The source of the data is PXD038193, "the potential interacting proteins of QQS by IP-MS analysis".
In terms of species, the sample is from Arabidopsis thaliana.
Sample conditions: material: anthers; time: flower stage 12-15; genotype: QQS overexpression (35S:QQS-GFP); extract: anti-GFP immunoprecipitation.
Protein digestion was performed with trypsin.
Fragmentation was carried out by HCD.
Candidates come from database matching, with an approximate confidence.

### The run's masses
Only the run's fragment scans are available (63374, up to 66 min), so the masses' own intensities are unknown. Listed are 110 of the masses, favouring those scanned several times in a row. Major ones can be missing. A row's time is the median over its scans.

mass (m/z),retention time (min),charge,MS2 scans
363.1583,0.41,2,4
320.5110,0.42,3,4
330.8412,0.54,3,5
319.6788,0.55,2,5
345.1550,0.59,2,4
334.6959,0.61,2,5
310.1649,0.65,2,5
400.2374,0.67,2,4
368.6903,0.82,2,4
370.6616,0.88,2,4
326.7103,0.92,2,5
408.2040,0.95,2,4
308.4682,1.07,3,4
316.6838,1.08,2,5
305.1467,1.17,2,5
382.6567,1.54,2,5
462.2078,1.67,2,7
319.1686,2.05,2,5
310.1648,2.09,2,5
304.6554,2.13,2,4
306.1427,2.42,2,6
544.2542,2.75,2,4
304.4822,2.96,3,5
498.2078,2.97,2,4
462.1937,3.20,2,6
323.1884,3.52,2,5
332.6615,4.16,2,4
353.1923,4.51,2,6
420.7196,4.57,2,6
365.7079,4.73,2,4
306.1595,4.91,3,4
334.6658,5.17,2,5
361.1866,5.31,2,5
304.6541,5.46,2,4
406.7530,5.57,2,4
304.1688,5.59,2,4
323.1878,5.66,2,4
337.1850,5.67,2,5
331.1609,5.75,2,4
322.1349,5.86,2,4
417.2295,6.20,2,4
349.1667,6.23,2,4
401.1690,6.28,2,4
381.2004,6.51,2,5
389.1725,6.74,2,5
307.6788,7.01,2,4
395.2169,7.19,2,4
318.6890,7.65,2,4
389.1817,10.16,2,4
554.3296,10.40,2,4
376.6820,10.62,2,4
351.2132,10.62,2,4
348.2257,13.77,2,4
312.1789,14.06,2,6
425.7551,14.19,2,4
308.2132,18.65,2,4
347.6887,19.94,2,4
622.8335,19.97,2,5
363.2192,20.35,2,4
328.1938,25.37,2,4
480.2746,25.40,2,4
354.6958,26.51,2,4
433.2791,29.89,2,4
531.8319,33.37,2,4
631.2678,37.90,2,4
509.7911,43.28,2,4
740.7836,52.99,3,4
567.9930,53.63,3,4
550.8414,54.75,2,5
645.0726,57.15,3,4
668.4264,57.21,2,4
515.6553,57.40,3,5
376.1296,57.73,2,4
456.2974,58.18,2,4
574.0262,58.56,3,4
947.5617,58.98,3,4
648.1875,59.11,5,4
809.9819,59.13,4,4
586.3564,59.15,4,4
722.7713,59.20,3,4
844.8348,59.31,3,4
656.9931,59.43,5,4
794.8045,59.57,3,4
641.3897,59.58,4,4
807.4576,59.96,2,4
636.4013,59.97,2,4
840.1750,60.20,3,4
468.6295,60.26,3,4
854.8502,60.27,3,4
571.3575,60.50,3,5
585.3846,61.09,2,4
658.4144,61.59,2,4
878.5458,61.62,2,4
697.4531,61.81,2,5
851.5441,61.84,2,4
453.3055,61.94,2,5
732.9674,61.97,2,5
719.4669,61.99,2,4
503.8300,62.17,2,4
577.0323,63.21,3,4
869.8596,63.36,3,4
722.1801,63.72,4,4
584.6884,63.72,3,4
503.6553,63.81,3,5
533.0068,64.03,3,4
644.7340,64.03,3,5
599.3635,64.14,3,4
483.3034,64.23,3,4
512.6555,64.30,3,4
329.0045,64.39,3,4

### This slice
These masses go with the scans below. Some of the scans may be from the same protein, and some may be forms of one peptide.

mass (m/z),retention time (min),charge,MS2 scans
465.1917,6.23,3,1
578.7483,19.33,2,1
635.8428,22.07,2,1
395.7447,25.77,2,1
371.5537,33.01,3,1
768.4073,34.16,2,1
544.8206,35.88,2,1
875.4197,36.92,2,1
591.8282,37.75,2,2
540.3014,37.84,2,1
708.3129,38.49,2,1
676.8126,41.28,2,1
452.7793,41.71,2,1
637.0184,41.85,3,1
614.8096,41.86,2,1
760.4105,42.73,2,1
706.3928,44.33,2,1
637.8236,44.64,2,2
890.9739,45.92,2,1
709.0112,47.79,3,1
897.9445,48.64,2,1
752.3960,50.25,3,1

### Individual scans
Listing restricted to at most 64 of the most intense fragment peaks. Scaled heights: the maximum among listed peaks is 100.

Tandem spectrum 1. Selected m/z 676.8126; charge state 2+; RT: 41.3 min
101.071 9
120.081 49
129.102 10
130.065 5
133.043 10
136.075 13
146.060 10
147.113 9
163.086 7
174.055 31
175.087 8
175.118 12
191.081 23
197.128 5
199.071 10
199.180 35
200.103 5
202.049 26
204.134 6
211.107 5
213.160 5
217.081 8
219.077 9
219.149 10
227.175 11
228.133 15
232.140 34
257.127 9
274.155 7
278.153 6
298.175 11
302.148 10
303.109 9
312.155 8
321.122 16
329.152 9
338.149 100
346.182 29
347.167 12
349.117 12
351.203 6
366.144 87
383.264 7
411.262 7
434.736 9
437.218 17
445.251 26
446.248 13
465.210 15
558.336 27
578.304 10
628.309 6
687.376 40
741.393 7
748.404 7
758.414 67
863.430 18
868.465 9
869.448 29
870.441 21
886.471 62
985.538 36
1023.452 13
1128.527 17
Sequences that fit: {"ESLC(cam)DAVNSVMK": "90%"}
Ion assignments: y1-H2O at 129.10, immonium C(cam) at 133.04, y1 at 147.11, b2-H2O at 199.07, b2 at 217.08, y2 at 278.15, b3-H2O at 312.16, y4-H2O at 446.25, y7 at 748.40, y8 at 863.43, y9 at 1023.45

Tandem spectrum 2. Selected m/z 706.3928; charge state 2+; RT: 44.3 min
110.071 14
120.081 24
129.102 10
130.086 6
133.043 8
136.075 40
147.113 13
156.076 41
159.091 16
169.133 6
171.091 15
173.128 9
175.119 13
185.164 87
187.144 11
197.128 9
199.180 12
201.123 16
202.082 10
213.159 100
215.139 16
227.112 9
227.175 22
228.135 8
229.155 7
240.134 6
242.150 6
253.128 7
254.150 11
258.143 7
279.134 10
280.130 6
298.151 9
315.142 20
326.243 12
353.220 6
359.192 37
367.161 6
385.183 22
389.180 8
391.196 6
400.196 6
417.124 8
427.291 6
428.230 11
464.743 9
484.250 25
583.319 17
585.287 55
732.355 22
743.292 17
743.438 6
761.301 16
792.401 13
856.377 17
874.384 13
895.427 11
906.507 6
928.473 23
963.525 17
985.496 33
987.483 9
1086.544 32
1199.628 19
Sequences that fit: {"VLLTGPVFPEPDK": "99%"}
Ion assignments: immonium F at 120.08, y1-H2O at 129.10, y1-NH3 at 130.09, y1 at 147.11, int PV-CO at 169.13, a2 at 185.16, int LT-CO at 187.14, int PV at 197.13, int LL-CO at 199.18, b2 at 213.16, int LT at 215.14, int LL at 227.18, int GPV at 254.15, b3 at 326.24, y3 at 359.19, b4 at 427.29, y8^2 at 464.74, y9-H2O^2 at 484.25, y5 at 585.29, y6 at 732.36, y8 at 928.47, y9 at 985.50, y10 at 1086.54, y11 at 1199.63

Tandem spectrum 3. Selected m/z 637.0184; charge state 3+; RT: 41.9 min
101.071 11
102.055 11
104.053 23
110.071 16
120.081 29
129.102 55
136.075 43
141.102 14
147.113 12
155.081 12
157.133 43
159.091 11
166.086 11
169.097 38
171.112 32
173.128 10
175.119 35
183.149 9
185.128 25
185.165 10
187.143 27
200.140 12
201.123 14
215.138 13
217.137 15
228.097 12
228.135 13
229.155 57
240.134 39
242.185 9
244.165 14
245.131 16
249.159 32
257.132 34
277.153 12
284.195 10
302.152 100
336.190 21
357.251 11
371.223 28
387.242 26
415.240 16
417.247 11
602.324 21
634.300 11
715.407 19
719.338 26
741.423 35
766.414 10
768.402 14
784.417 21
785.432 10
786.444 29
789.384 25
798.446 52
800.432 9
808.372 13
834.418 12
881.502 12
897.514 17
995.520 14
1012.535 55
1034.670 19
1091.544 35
Sequences that fit: {"KLEPTNTIDVGPNLLER": "99%"}
Ion assignments: immonium E at 102.06, y1 at 175.12, b2 at 242.19, b3 at 371.22, y3 at 417.25, y6 at 741.42, b7-H2O at 766.41, b7 at 784.42, y7 at 798.45, y15^2 at 834.42, b8 at 897.51, b9-NH3 at 995.52, b9 at 1012.54

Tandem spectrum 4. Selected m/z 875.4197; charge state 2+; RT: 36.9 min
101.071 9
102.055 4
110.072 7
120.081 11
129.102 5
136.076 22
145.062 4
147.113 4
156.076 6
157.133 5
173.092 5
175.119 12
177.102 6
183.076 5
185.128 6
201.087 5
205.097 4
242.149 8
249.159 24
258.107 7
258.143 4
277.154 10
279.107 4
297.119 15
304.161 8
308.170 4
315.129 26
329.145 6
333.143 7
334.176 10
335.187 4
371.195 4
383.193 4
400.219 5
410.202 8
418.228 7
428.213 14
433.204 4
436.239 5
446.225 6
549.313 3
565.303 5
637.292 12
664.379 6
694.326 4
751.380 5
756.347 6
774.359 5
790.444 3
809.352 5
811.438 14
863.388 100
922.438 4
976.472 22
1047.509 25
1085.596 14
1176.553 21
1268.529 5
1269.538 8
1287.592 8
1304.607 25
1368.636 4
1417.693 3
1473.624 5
Sequences that fit: {"GSSTIQEALPEGFEER": "99%"}
Ion assignments: immonium Q at 101.07, immonium E at 102.06, immonium F at 120.08, b2 at 145.06, int AL-CO at 157.13, int EA-CO at 173.09, y1 at 175.12, int GF-CO at 177.10, int EA-H2O at 183.08, int AL at 185.13, int EA at 201.09, int GF at 205.10, int IQ at 242.15, int QE at 258.11, y2 at 304.16, b4-H2O at 315.13, int QEA at 329.15, b4 at 333.14, int IQE at 371.20, a5 at 418.23, b5-H2O at 428.21, y3 at 433.20, b5 at 446.23, y5 at 637.29, b8-H2O at 756.35, b8 at 774.36, y7 at 863.39, y8 at 976.47, y9 at 1047.51, y10 at 1176.55, y11-NH3 at 1287.59, y11 at 1304.61, y12 at 1417.69
Looks chimeric with: YLGFGC(cam)EIDEETSTK/2 at m/z 874.89, with y1 at 147.11, b2 at 277.15, b3 at 334.18, y4 at 436.24, y6 at 694.33, y7 at 809.35, y8 at 922.44, y11 at 1268.53

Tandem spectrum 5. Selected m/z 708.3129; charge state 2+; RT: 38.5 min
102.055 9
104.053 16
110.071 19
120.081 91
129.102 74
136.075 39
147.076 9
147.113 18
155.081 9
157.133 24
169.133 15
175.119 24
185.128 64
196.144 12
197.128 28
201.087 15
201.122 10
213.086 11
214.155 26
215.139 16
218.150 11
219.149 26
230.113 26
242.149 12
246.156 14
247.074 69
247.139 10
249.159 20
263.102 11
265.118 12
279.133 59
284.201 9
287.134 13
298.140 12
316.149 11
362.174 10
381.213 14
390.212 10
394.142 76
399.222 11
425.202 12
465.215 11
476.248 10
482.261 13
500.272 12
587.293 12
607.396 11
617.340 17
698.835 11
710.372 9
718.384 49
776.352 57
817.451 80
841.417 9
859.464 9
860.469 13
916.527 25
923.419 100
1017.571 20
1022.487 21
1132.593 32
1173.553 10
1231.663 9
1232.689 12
Sequences that fit: {"MDFVFGNETEAR": "90%"}
Ion assignments: immonium E at 102.06, immonium M at 104.05, immonium F at 120.08, y1 at 175.12, y2 at 246.16, b2 at 247.07, b3 at 394.14, y4 at 476.25, y7 at 776.35, y8 at 923.42, y9 at 1022.49

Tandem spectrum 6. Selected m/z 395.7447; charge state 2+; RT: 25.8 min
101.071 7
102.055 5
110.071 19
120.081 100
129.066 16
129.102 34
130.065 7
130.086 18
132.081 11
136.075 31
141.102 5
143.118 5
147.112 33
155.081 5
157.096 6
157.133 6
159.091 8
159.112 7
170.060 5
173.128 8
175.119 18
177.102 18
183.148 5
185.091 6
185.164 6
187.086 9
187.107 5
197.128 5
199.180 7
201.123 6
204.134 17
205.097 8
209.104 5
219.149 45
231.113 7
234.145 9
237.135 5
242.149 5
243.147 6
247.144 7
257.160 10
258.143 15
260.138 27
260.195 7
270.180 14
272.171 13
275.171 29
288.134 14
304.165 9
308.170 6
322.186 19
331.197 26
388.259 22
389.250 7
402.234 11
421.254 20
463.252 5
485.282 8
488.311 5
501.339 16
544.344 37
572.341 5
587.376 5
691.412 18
Sequences that fit: {"VFGVLAGK": "99%"}
Ion assignments: int AG-CO at 101.07, immonium F at 120.08, int AG at 129.07, y1-H2O at 129.10, y1-NH3 at 130.09, y1 at 147.11, int GV at 157.10, int FG-CO at 177.10, y2-NH3 at 187.11, y2 at 204.13, int FG at 205.10, a2 at 219.15, int LAG at 242.15, b2 at 247.14, y3-H2O at 257.16, y3-NH3 at 258.14, int GVL at 270.18, y3 at 275.17, b3 at 304.17, y4 at 388.26, y6 at 544.34, y7 at 691.41
Looks chimeric with: ALHVPPGLAPSK/3 at m/z 396.23, with y2 at 234.15, b3 at 322.19, y3 at 331.20, y4 at 402.23, b4 at 421.25, y6 at 572.34

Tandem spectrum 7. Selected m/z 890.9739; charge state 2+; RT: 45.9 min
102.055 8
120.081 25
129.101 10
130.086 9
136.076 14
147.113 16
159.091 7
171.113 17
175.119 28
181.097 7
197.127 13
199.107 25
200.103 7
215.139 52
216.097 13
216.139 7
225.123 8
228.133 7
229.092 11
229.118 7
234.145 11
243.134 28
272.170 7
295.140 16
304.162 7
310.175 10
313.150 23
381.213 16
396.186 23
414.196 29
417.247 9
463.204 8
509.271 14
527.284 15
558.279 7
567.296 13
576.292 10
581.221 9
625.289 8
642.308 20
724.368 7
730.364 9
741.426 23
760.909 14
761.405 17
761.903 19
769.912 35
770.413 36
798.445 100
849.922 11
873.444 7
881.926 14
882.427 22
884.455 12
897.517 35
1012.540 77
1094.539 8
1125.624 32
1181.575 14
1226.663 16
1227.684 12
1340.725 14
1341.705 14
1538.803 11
Compared with scan 3, this peptide measures about 128.10 Da lighter. Shared peaks include that scan's y1, y3, y6 and y7.
Sequences that fit: {"LEPTNTIDVGPNLLER": "99%"}
Ion assignments: immonium E at 102.06, int PT-CO at 171.11, y1 at 175.12, int PT-H2O at 181.10, int PT at 199.11, a2 at 215.14, int TN at 216.10, b2-H2O at 225.12, int NL at 228.13, int ID at 229.12, b2 at 243.13, int PTN-H2O at 295.14, y2 at 304.16, int PTN at 313.15, int PTNT at 414.20, y3 at 417.25, int PTNTI at 527.28, int PTNTID at 642.31, y6 at 741.43, y14-H2O^2 at 760.91, y14-NH3^2 at 761.41, y14-NH3^2+i at 761.90, y14^2 at 769.91, y14^2+i at 770.41, y7 at 798.45, y8 at 897.52, y9 at 1012.54, y10 at 1125.62, y11 at 1226.66, y12 at 1340.73, y14 at 1538.80

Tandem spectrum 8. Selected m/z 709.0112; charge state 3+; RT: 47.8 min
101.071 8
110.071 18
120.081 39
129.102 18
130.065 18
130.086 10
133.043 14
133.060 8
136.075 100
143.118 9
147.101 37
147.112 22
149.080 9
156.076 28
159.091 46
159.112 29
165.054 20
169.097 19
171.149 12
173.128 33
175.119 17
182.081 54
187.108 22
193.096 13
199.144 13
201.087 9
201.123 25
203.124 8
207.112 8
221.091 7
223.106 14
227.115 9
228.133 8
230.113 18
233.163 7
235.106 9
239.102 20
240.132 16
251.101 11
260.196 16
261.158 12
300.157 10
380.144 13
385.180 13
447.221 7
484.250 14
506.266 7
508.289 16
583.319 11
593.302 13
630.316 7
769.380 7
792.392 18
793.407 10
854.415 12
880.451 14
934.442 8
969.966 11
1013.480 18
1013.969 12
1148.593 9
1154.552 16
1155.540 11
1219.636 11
Sequences that fit: {"VSAC(cam)GIFHVAYQGC(cam)TDVLK": "99%"}
Ion assignments: immonium Q at 101.07, immonium H at 110.07, immonium F at 120.08, y1-H2O at 129.10, y1-NH3 at 130.09, immonium C(cam) at 133.04, immonium Y at 136.08, y1 at 147.11, a2 at 159.11, b2-H2O at 169.10, b2 at 187.11, b3-H2O at 240.13, y2 at 260.20, y13^2 at 769.38, y7 at 792.39, y15^2 at 854.42, y16^2 at 934.44, y17^2 at 969.97, y18^2 at 1013.48, y10 at 1154.55

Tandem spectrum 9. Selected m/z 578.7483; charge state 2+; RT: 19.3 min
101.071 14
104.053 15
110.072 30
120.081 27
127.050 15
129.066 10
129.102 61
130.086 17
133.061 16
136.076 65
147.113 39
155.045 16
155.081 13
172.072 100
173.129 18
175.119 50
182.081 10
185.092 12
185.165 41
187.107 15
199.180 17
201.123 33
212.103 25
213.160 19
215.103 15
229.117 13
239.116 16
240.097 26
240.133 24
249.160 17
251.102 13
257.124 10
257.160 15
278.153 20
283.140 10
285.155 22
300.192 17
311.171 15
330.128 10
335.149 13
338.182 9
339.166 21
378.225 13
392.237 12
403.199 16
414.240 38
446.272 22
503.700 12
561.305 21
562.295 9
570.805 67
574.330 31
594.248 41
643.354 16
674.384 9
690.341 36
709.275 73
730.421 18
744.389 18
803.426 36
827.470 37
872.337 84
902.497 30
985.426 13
Sequences that fit: {"GNIYDC(cam)VC(cam)R": "99%"}
Ion assignments: immonium Y at 136.08, b2-NH3 at 155.05, b2 at 172.07, y1 at 175.12, a3 at 257.16, b3 at 285.16, y2 at 335.15, y4 at 594.25, y5 at 709.28, y6 at 872.34, y7 at 985.43

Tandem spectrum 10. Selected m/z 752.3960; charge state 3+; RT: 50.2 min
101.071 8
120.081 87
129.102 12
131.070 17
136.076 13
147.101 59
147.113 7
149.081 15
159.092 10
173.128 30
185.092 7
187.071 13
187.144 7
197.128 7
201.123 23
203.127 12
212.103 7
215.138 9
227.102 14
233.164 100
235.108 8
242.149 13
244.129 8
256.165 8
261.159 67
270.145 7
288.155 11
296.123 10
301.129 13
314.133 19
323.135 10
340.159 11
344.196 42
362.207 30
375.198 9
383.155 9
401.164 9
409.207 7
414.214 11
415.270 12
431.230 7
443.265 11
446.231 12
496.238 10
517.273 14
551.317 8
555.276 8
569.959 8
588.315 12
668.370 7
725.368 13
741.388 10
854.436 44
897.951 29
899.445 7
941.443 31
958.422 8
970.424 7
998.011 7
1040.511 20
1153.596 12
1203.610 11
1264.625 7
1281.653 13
Sequences that fit: {"FLTVSPESIQLVSEHAAANNK": "99%"}
Ion assignments: immonium Q at 101.07, immonium F at 120.08, y1-H2O at 129.10, y1 at 147.11, int TV-CO at 173.13, int SP at 185.09, int LT-CO at 187.14, int LT-H2O at 197.13, int TV at 201.12, int LT at 215.14, int PE at 227.10, a2 at 233.16, int IQ at 242.15, y2-NH3 at 244.13, b2 at 261.16, int TVS-H2O at 270.15, int TVS at 288.16, int SPE-H2O at 296.12, int SPE at 314.13, b3-H2O at 344.20, b3 at 362.21, y3 at 375.20, int SPES at 401.16, b4-H2O at 443.27, y4 at 446.23, y5 at 517.27, int PESIQ at 555.28, y6 at 588.32, y7 at 725.37, y14^2 at 741.39, y16^2 at 854.44, y17^2 at 897.95, y9 at 941.44, b19^2 at 998.01, y10 at 1040.51, y11 at 1153.60, y12-NH3 at 1264.63, y12 at 1281.65

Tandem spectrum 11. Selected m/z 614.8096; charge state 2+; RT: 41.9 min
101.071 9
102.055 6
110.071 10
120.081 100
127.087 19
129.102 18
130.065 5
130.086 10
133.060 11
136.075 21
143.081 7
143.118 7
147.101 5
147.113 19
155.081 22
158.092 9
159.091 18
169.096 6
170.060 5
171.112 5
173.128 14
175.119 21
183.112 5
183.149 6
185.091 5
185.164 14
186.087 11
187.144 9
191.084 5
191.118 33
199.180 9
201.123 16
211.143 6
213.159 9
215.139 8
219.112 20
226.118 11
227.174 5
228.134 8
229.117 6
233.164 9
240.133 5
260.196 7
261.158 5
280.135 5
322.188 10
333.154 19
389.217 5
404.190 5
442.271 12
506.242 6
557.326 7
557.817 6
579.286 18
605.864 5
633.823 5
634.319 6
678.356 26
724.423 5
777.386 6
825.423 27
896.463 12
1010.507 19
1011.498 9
Sequences that fit: {"FANAFVQEFR": "99%"}
Ion assignments: immonium Q at 101.07, immonium E at 102.06, immonium F at 120.08, y1-NH3 at 158.09, y1 at 175.12, int AN at 186.09, a2 at 191.12, b2 at 219.11, int VQ at 228.13, y2 at 322.19, b3 at 333.15, b4 at 404.19, y4 at 579.29, y5 at 678.36, y6 at 825.42, y7 at 896.46, y8 at 1010.51

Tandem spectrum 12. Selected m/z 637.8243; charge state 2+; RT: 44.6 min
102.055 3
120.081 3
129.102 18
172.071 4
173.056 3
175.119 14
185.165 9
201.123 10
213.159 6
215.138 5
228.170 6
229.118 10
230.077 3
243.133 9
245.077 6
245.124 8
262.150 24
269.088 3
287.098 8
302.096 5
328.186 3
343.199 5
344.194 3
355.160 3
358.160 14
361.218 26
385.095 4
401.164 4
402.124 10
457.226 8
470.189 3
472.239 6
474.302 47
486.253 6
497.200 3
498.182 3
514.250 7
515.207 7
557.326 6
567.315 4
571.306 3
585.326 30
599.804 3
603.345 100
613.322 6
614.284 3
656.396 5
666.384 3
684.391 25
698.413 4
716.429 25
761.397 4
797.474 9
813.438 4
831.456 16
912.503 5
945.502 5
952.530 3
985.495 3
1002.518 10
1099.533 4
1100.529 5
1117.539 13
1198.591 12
Sequences that fit: {"DADLVVLEGMGR": "90%"}
Ion assignments: immonium E at 102.06, y1 at 175.12, b3 at 302.10, a5 at 486.25, b5 at 514.25, y11-H2O^2 at 571.31, b6 at 613.32, y7 at 761.40, b11 at 1100.53
Looks chimeric with: VKDEIVLDGNDIELVSR/3 at m/z 638.68, with b2 at 228.17, y2 at 262.15, b3 at 343.20, y3 at 361.22, b4 at 472.24, y4 at 474.30, b5 at 585.33, y5 at 603.35, b6 at 684.39, y6 at 716.43, b7 at 797.47, y7 at 831.46, b8 at 912.50, y8 at 945.50, y9 at 1002.52, b11 at 1198.59

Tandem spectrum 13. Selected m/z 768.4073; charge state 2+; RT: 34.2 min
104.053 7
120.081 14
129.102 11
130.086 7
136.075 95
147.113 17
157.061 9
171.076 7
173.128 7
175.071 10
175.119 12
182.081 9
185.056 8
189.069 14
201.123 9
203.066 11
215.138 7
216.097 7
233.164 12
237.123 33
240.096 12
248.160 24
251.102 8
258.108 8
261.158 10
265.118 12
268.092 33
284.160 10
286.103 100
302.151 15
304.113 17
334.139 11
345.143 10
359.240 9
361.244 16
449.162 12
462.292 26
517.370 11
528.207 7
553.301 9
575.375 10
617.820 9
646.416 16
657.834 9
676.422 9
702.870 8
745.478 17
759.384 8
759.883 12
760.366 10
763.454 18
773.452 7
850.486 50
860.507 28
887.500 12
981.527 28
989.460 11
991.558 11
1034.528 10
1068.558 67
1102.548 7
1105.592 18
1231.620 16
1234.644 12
Sequences that fit: {"VTTSLM(ox)NSDVIAIR": "90%"}
Ion assignments: immonium M at 104.05, a2 at 173.13, y1 at 175.12, b2 at 201.12, b3-H2O at 284.16, y3 at 359.24, y11^2 at 617.82, y7 at 773.45, y8 at 887.50, y9 at 1034.53, y11 at 1234.64
Looks chimeric with: DSTYSMSSTLTLTK/2 at m/z 767.87, with y1 at 147.11, b2 at 203.07, y2 at 248.16, b3 at 304.11, y3 at 361.24, y4 at 462.29, y5 at 575.38, y6 at 676.42, y7 at 763.45, y8 at 850.49, y9 at 981.53, y10 at 1068.56, y11 at 1231.62

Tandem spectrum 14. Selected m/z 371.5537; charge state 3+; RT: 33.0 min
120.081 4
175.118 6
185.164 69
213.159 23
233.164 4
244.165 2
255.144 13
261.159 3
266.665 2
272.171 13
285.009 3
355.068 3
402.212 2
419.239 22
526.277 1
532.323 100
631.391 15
Sequences that fit: {"GHTVTFLIPK": "30%", "GHTVTFLLPK": "30%"}
I/L variants: identical fragment masses.
Ion assignments (top candidate): immonium F at 120.08, y2 at 244.17

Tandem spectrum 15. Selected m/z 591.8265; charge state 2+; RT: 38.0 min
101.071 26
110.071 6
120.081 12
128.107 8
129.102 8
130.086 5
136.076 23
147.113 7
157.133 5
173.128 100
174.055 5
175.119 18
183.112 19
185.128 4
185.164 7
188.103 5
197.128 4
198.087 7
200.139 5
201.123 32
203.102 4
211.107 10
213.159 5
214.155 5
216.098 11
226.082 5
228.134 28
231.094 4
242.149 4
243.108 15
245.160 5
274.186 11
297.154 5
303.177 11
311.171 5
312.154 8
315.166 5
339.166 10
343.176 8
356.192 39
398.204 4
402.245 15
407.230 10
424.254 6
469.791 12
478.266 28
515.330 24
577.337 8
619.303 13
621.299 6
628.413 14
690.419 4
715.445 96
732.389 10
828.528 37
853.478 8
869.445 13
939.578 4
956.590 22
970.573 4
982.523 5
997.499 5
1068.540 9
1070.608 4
Sequences that fit: {"VTEYIVPSFK": "99%"}
Ion assignments: immonium F at 120.08, y1-H2O at 129.10, y1-NH3 at 130.09, immonium Y at 136.08, y1 at 147.11, a2 at 173.13, b2-H2O at 183.11, b2 at 201.12, b3-H2O at 312.15, y4 at 478.27, y5 at 577.34, y6 at 690.42, y7 at 853.48, y8 at 982.52
Looks chimeric with: LNQISILVQR/2 at m/z 592.36, with y1 at 175.12, b2 at 228.13, y2 at 303.18, b3 at 356.19, y3 at 402.25, y4 at 515.33, y5 at 628.41, y6 at 715.45, y7 at 828.53, y8 at 956.59

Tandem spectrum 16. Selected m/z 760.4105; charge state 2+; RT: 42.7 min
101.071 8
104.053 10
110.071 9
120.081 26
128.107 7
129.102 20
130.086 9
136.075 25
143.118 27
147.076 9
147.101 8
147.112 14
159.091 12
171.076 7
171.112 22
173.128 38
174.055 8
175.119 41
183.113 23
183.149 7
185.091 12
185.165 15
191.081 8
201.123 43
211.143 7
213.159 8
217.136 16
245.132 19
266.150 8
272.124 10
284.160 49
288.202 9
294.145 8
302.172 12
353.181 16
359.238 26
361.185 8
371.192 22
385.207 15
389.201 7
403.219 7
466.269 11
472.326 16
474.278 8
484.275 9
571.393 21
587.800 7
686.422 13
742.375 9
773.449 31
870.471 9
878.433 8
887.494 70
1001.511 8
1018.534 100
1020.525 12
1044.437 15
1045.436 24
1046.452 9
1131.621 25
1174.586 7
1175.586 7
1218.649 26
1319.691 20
Against scan 13, the neutral mass is about 15.99 Da lighter. Shared peaks include that scan's b2, y1, y3, y7 and y8. Moved by the same mass: that scan's y9 to 1018.53, y11 to 1218.65.
Sequences that fit: {"VTTSLMNSDVIAIR": "99%"}
Ion assignments: immonium M at 104.05, a2 at 173.13, y1 at 175.12, b2-H2O at 183.11, int VI-CO at 185.17, b2 at 201.12, int VI at 213.16, int LM-CO at 217.14, int LM at 245.13, b3-H2O at 284.16, y2 at 288.20, b3 at 302.17, y3 at 359.24, b4-H2O at 371.19, b4 at 389.20, int TTSL at 403.22, y4 at 472.33, b5-H2O at 484.28, y5 at 571.39, y6 at 686.42, y7 at 773.45, y8-NH3 at 870.47, y8 at 887.49, y9-NH3 at 1001.51, y9 at 1018.53, y10 at 1131.62, y11 at 1218.65, y12 at 1319.69

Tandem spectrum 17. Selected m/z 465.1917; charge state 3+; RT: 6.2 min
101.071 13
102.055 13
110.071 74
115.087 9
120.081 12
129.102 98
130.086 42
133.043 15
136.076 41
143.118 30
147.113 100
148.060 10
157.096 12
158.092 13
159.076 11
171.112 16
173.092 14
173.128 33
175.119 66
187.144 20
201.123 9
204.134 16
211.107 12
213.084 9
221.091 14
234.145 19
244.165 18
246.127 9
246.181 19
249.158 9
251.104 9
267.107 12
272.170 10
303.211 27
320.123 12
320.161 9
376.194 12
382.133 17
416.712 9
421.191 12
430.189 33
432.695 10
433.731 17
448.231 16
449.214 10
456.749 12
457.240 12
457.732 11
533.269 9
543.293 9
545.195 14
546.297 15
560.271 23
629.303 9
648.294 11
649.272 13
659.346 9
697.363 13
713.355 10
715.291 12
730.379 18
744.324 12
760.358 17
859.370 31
Sequences that fit: {"HEDYSNDDDKR": "99%"}
Ion assignments: immonium E at 102.06, immonium H at 110.07, immonium Y at 136.08, y1-NH3 at 158.09, y1 at 175.12, b2 at 267.11, y2 at 303.21, b3 at 382.13, y4 at 533.27, b4 at 545.20, y5 at 648.29, y6-H2O at 744.32

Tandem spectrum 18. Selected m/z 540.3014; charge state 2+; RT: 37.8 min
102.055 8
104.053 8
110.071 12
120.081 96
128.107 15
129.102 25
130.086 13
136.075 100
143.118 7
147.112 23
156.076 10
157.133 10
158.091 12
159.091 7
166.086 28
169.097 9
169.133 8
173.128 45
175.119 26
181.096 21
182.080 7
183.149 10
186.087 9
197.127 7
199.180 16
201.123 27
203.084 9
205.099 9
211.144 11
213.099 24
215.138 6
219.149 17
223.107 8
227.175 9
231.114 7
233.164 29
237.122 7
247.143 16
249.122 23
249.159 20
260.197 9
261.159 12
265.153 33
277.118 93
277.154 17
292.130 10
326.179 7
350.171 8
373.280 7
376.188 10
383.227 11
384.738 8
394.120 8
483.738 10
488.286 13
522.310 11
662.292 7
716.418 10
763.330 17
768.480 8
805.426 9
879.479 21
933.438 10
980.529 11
Sequences that fit: {"VTYDDILLK": "90%"}
Ion assignments: y1-H2O at 129.10, y1-NH3 at 130.09, immonium Y at 136.08, y1 at 147.11, a2 at 173.13, b2 at 201.12, y2 at 260.20, y3 at 373.28, y6 at 716.42, y7 at 879.48, y8 at 980.53

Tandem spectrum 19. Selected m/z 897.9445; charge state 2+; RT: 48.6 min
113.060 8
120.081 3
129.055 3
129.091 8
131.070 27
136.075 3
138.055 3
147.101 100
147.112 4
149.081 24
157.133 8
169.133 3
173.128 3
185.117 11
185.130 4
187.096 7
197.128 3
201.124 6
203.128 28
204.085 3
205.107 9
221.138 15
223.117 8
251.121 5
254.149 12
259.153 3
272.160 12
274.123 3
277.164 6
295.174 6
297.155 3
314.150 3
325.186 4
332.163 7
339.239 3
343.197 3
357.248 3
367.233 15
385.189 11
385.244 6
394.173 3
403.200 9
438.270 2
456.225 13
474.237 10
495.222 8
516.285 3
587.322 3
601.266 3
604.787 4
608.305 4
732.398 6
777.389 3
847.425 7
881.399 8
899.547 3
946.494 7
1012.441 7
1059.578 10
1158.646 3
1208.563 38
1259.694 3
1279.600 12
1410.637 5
Sequences that fit: {"AISLMAPVMGSEITC(cam)SK": "99%"}
Ion assignments: y1 at 147.11, a2 at 157.13, b2 at 185.13, b3-H2O at 254.15, b3 at 272.16, int SLM-H2O at 314.15, int SLM at 332.16, a4 at 357.25, b4-H2O at 367.23, int PVMG at 385.19, b4 at 385.24, y3 at 394.17, int SLMA at 403.20, y4 at 495.22, b5 at 516.29, b6 at 587.32, int PVMGSE at 601.27, y11^2 at 604.79, y5 at 608.31, y8 at 881.40, y9 at 1012.44, y11 at 1208.56, y12 at 1279.60, y13 at 1410.64

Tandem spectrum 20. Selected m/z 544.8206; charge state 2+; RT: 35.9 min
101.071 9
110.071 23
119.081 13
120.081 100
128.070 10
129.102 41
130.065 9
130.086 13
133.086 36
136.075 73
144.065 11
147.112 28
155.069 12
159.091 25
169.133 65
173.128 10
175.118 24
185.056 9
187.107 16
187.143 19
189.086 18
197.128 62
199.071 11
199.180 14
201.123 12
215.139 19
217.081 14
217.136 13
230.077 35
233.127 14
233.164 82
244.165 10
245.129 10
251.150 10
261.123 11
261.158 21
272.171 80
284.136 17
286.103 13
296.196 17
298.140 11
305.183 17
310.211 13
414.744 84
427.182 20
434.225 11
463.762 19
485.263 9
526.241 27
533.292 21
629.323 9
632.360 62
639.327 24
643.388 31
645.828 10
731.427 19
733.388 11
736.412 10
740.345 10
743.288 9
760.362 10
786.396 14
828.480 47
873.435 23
Sequences that fit: {"FLPVVVEASK": "99%"}
Ion assignments: immonium F at 120.08, y1-H2O at 129.10, y1-NH3 at 130.09, y1 at 147.11, a2 at 233.16, b2 at 261.16, int PVV at 296.20, y3 at 305.18, int LPV at 310.21, y8^2 at 414.74, y4 at 434.23, y5 at 533.29, y6 at 632.36, y7 at 731.43, y8 at 828.48

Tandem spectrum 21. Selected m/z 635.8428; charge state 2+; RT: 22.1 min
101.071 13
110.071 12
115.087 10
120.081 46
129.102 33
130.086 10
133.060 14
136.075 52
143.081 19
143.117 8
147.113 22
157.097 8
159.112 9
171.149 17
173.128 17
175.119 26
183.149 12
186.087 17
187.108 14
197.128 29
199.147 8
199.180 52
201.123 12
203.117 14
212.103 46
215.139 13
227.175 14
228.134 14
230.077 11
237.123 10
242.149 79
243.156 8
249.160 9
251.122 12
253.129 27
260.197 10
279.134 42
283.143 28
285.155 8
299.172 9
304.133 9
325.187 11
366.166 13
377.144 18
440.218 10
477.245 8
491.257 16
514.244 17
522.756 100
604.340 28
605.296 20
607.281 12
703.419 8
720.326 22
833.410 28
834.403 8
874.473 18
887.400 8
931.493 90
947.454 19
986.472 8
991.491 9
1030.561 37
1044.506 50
Sequences that fit: {"IIPNLDQNSTR": "99%"}
Ion assignments: immonium Q at 101.07, y1 at 175.12, a2 at 199.18, b2 at 227.18, int IPN at 325.19, y4 at 477.25, y9-NH3^2 at 514.24, y9^2 at 522.76, y5 at 605.30, y6 at 720.33, y7 at 833.41, y8 at 947.45, y9 at 1044.51

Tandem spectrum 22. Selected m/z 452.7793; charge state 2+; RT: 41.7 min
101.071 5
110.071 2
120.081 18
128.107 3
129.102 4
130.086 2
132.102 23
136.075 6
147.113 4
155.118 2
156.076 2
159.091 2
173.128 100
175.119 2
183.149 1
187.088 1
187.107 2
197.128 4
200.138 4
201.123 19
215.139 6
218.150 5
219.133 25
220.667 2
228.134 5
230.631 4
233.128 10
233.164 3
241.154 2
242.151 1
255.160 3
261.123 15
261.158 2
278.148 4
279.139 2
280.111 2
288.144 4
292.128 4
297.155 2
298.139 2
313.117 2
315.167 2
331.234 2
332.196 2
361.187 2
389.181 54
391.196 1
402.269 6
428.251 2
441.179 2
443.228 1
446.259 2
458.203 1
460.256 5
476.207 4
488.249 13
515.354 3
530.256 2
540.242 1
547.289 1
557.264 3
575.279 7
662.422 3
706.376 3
Sequences that fit: {"ELFLAIAK": "99%"}
Ion assignments: immonium F at 120.08, y1-H2O at 129.10, y1-NH3 at 130.09, y1 at 147.11, y2-H2O at 200.14, y2-NH3 at 201.12, a2 at 215.14, y2 at 218.15, y3 at 331.23, y4 at 402.27, y5 at 515.35, y6 at 662.42

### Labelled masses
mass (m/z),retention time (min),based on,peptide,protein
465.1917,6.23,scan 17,HEDYSNDDDKR,PANK2
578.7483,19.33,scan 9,GNIYDC(cam)VC(cam)R,PANK2
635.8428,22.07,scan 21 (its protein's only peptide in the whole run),IIPNLDQNSTR,At1g08370 (rests on one peptide)
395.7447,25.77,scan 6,VFGVLAGK,EER5
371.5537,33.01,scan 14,GHTVTFLIPK (only a guess),"UGT79B3 (or a close relative), if the peptide is right"
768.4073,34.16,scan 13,VTTSLM(ox)NSDVIAIR,UGT79B3 (or a close relative)
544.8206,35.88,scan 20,FLPVVVEASK,PP2AA1
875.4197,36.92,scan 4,GSSTIQEALPEGFEER,UGT79B3 (or a close relative)
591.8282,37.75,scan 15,VTEYIVPSFK,Eukaryotic translation initiation factor 3 subunit M (A0A7G2F7U5)
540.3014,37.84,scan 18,VTYDDILLK,CBR1
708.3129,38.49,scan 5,MDFVFGNETEAR,ADK2
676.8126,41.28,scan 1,ESLC(cam)DAVNSVMK,UGT79B3
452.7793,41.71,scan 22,ELFLAIAK,Eukaryotic translation initiation factor 3 subunit M (A0A7G2F7U5)
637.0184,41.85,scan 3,KLEPTNTIDVGPNLLER,UGT79B3
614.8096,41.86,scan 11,FANAFVQEFR,EER5
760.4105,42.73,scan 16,VTTSLMNSDVIAIR,UGT79B3 (or a close relative)
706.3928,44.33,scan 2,VLLTGPVFPEPDK,UGT79B3 (or a close relative)
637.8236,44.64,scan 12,DADLVVLEGMGR,PANK2
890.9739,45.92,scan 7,LEPTNTIDVGPNLLER,UGT79B3
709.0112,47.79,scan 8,VSAC(cam)GIFHVAYQGC(cam)TDVLK,PP2AA1
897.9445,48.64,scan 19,AISLMAPVMGSEITC(cam)SK,PP2AA1
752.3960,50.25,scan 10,FLTVSPESIQLVSEHAAANNK,ADK2

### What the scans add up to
- Scans 1, 2, 3, 4, 7, 13 and 16: 6 peptides of UDP-glycosyltransferase 79B3 (UGT79B3, Q9T081). These scans cover residues 176-206, 227-239, 298-313 and 395-406 of its 453 residues. 3 of the peptides could also come from a close relative. Scan 14 may belong here too.
- Scans 5 and 10: 2 peptides of Adenosine kinase 2 (ADK2, Q9LZG0). These scans cover residues 171-191 and 217-228 of its 345 residues.
- Scans 6 and 11: 2 peptides of Enhanced ethylene response protein 5 (EER5, Q8GWE6). These scans cover residues 100-109 and 158-165 of its 413 residues.
- Scans 8, 19 and 20: 3 peptides of Serine/threonine-protein phosphatase 2A 65 kDa regulatory subunit A alpha isoform (PP2AA1, Q38845). These scans cover residues 143-161 and 498-524 of its 588 residues.
- Scans 9, 12 and 17: 3 peptides of Pantothenate kinase 2 (PANK2, Q8L5Y9). These scans cover residues 97-107, 844-855 and 887-895 of its 901 residues.
- Scans 15 and 22: 2 peptides of Eukaryotic translation initiation factor 3 subunit M (AT9943_LOCUS19229, A0A7G2F7U5). These scans cover residues 161-170 and 188-195 of its 919 residues.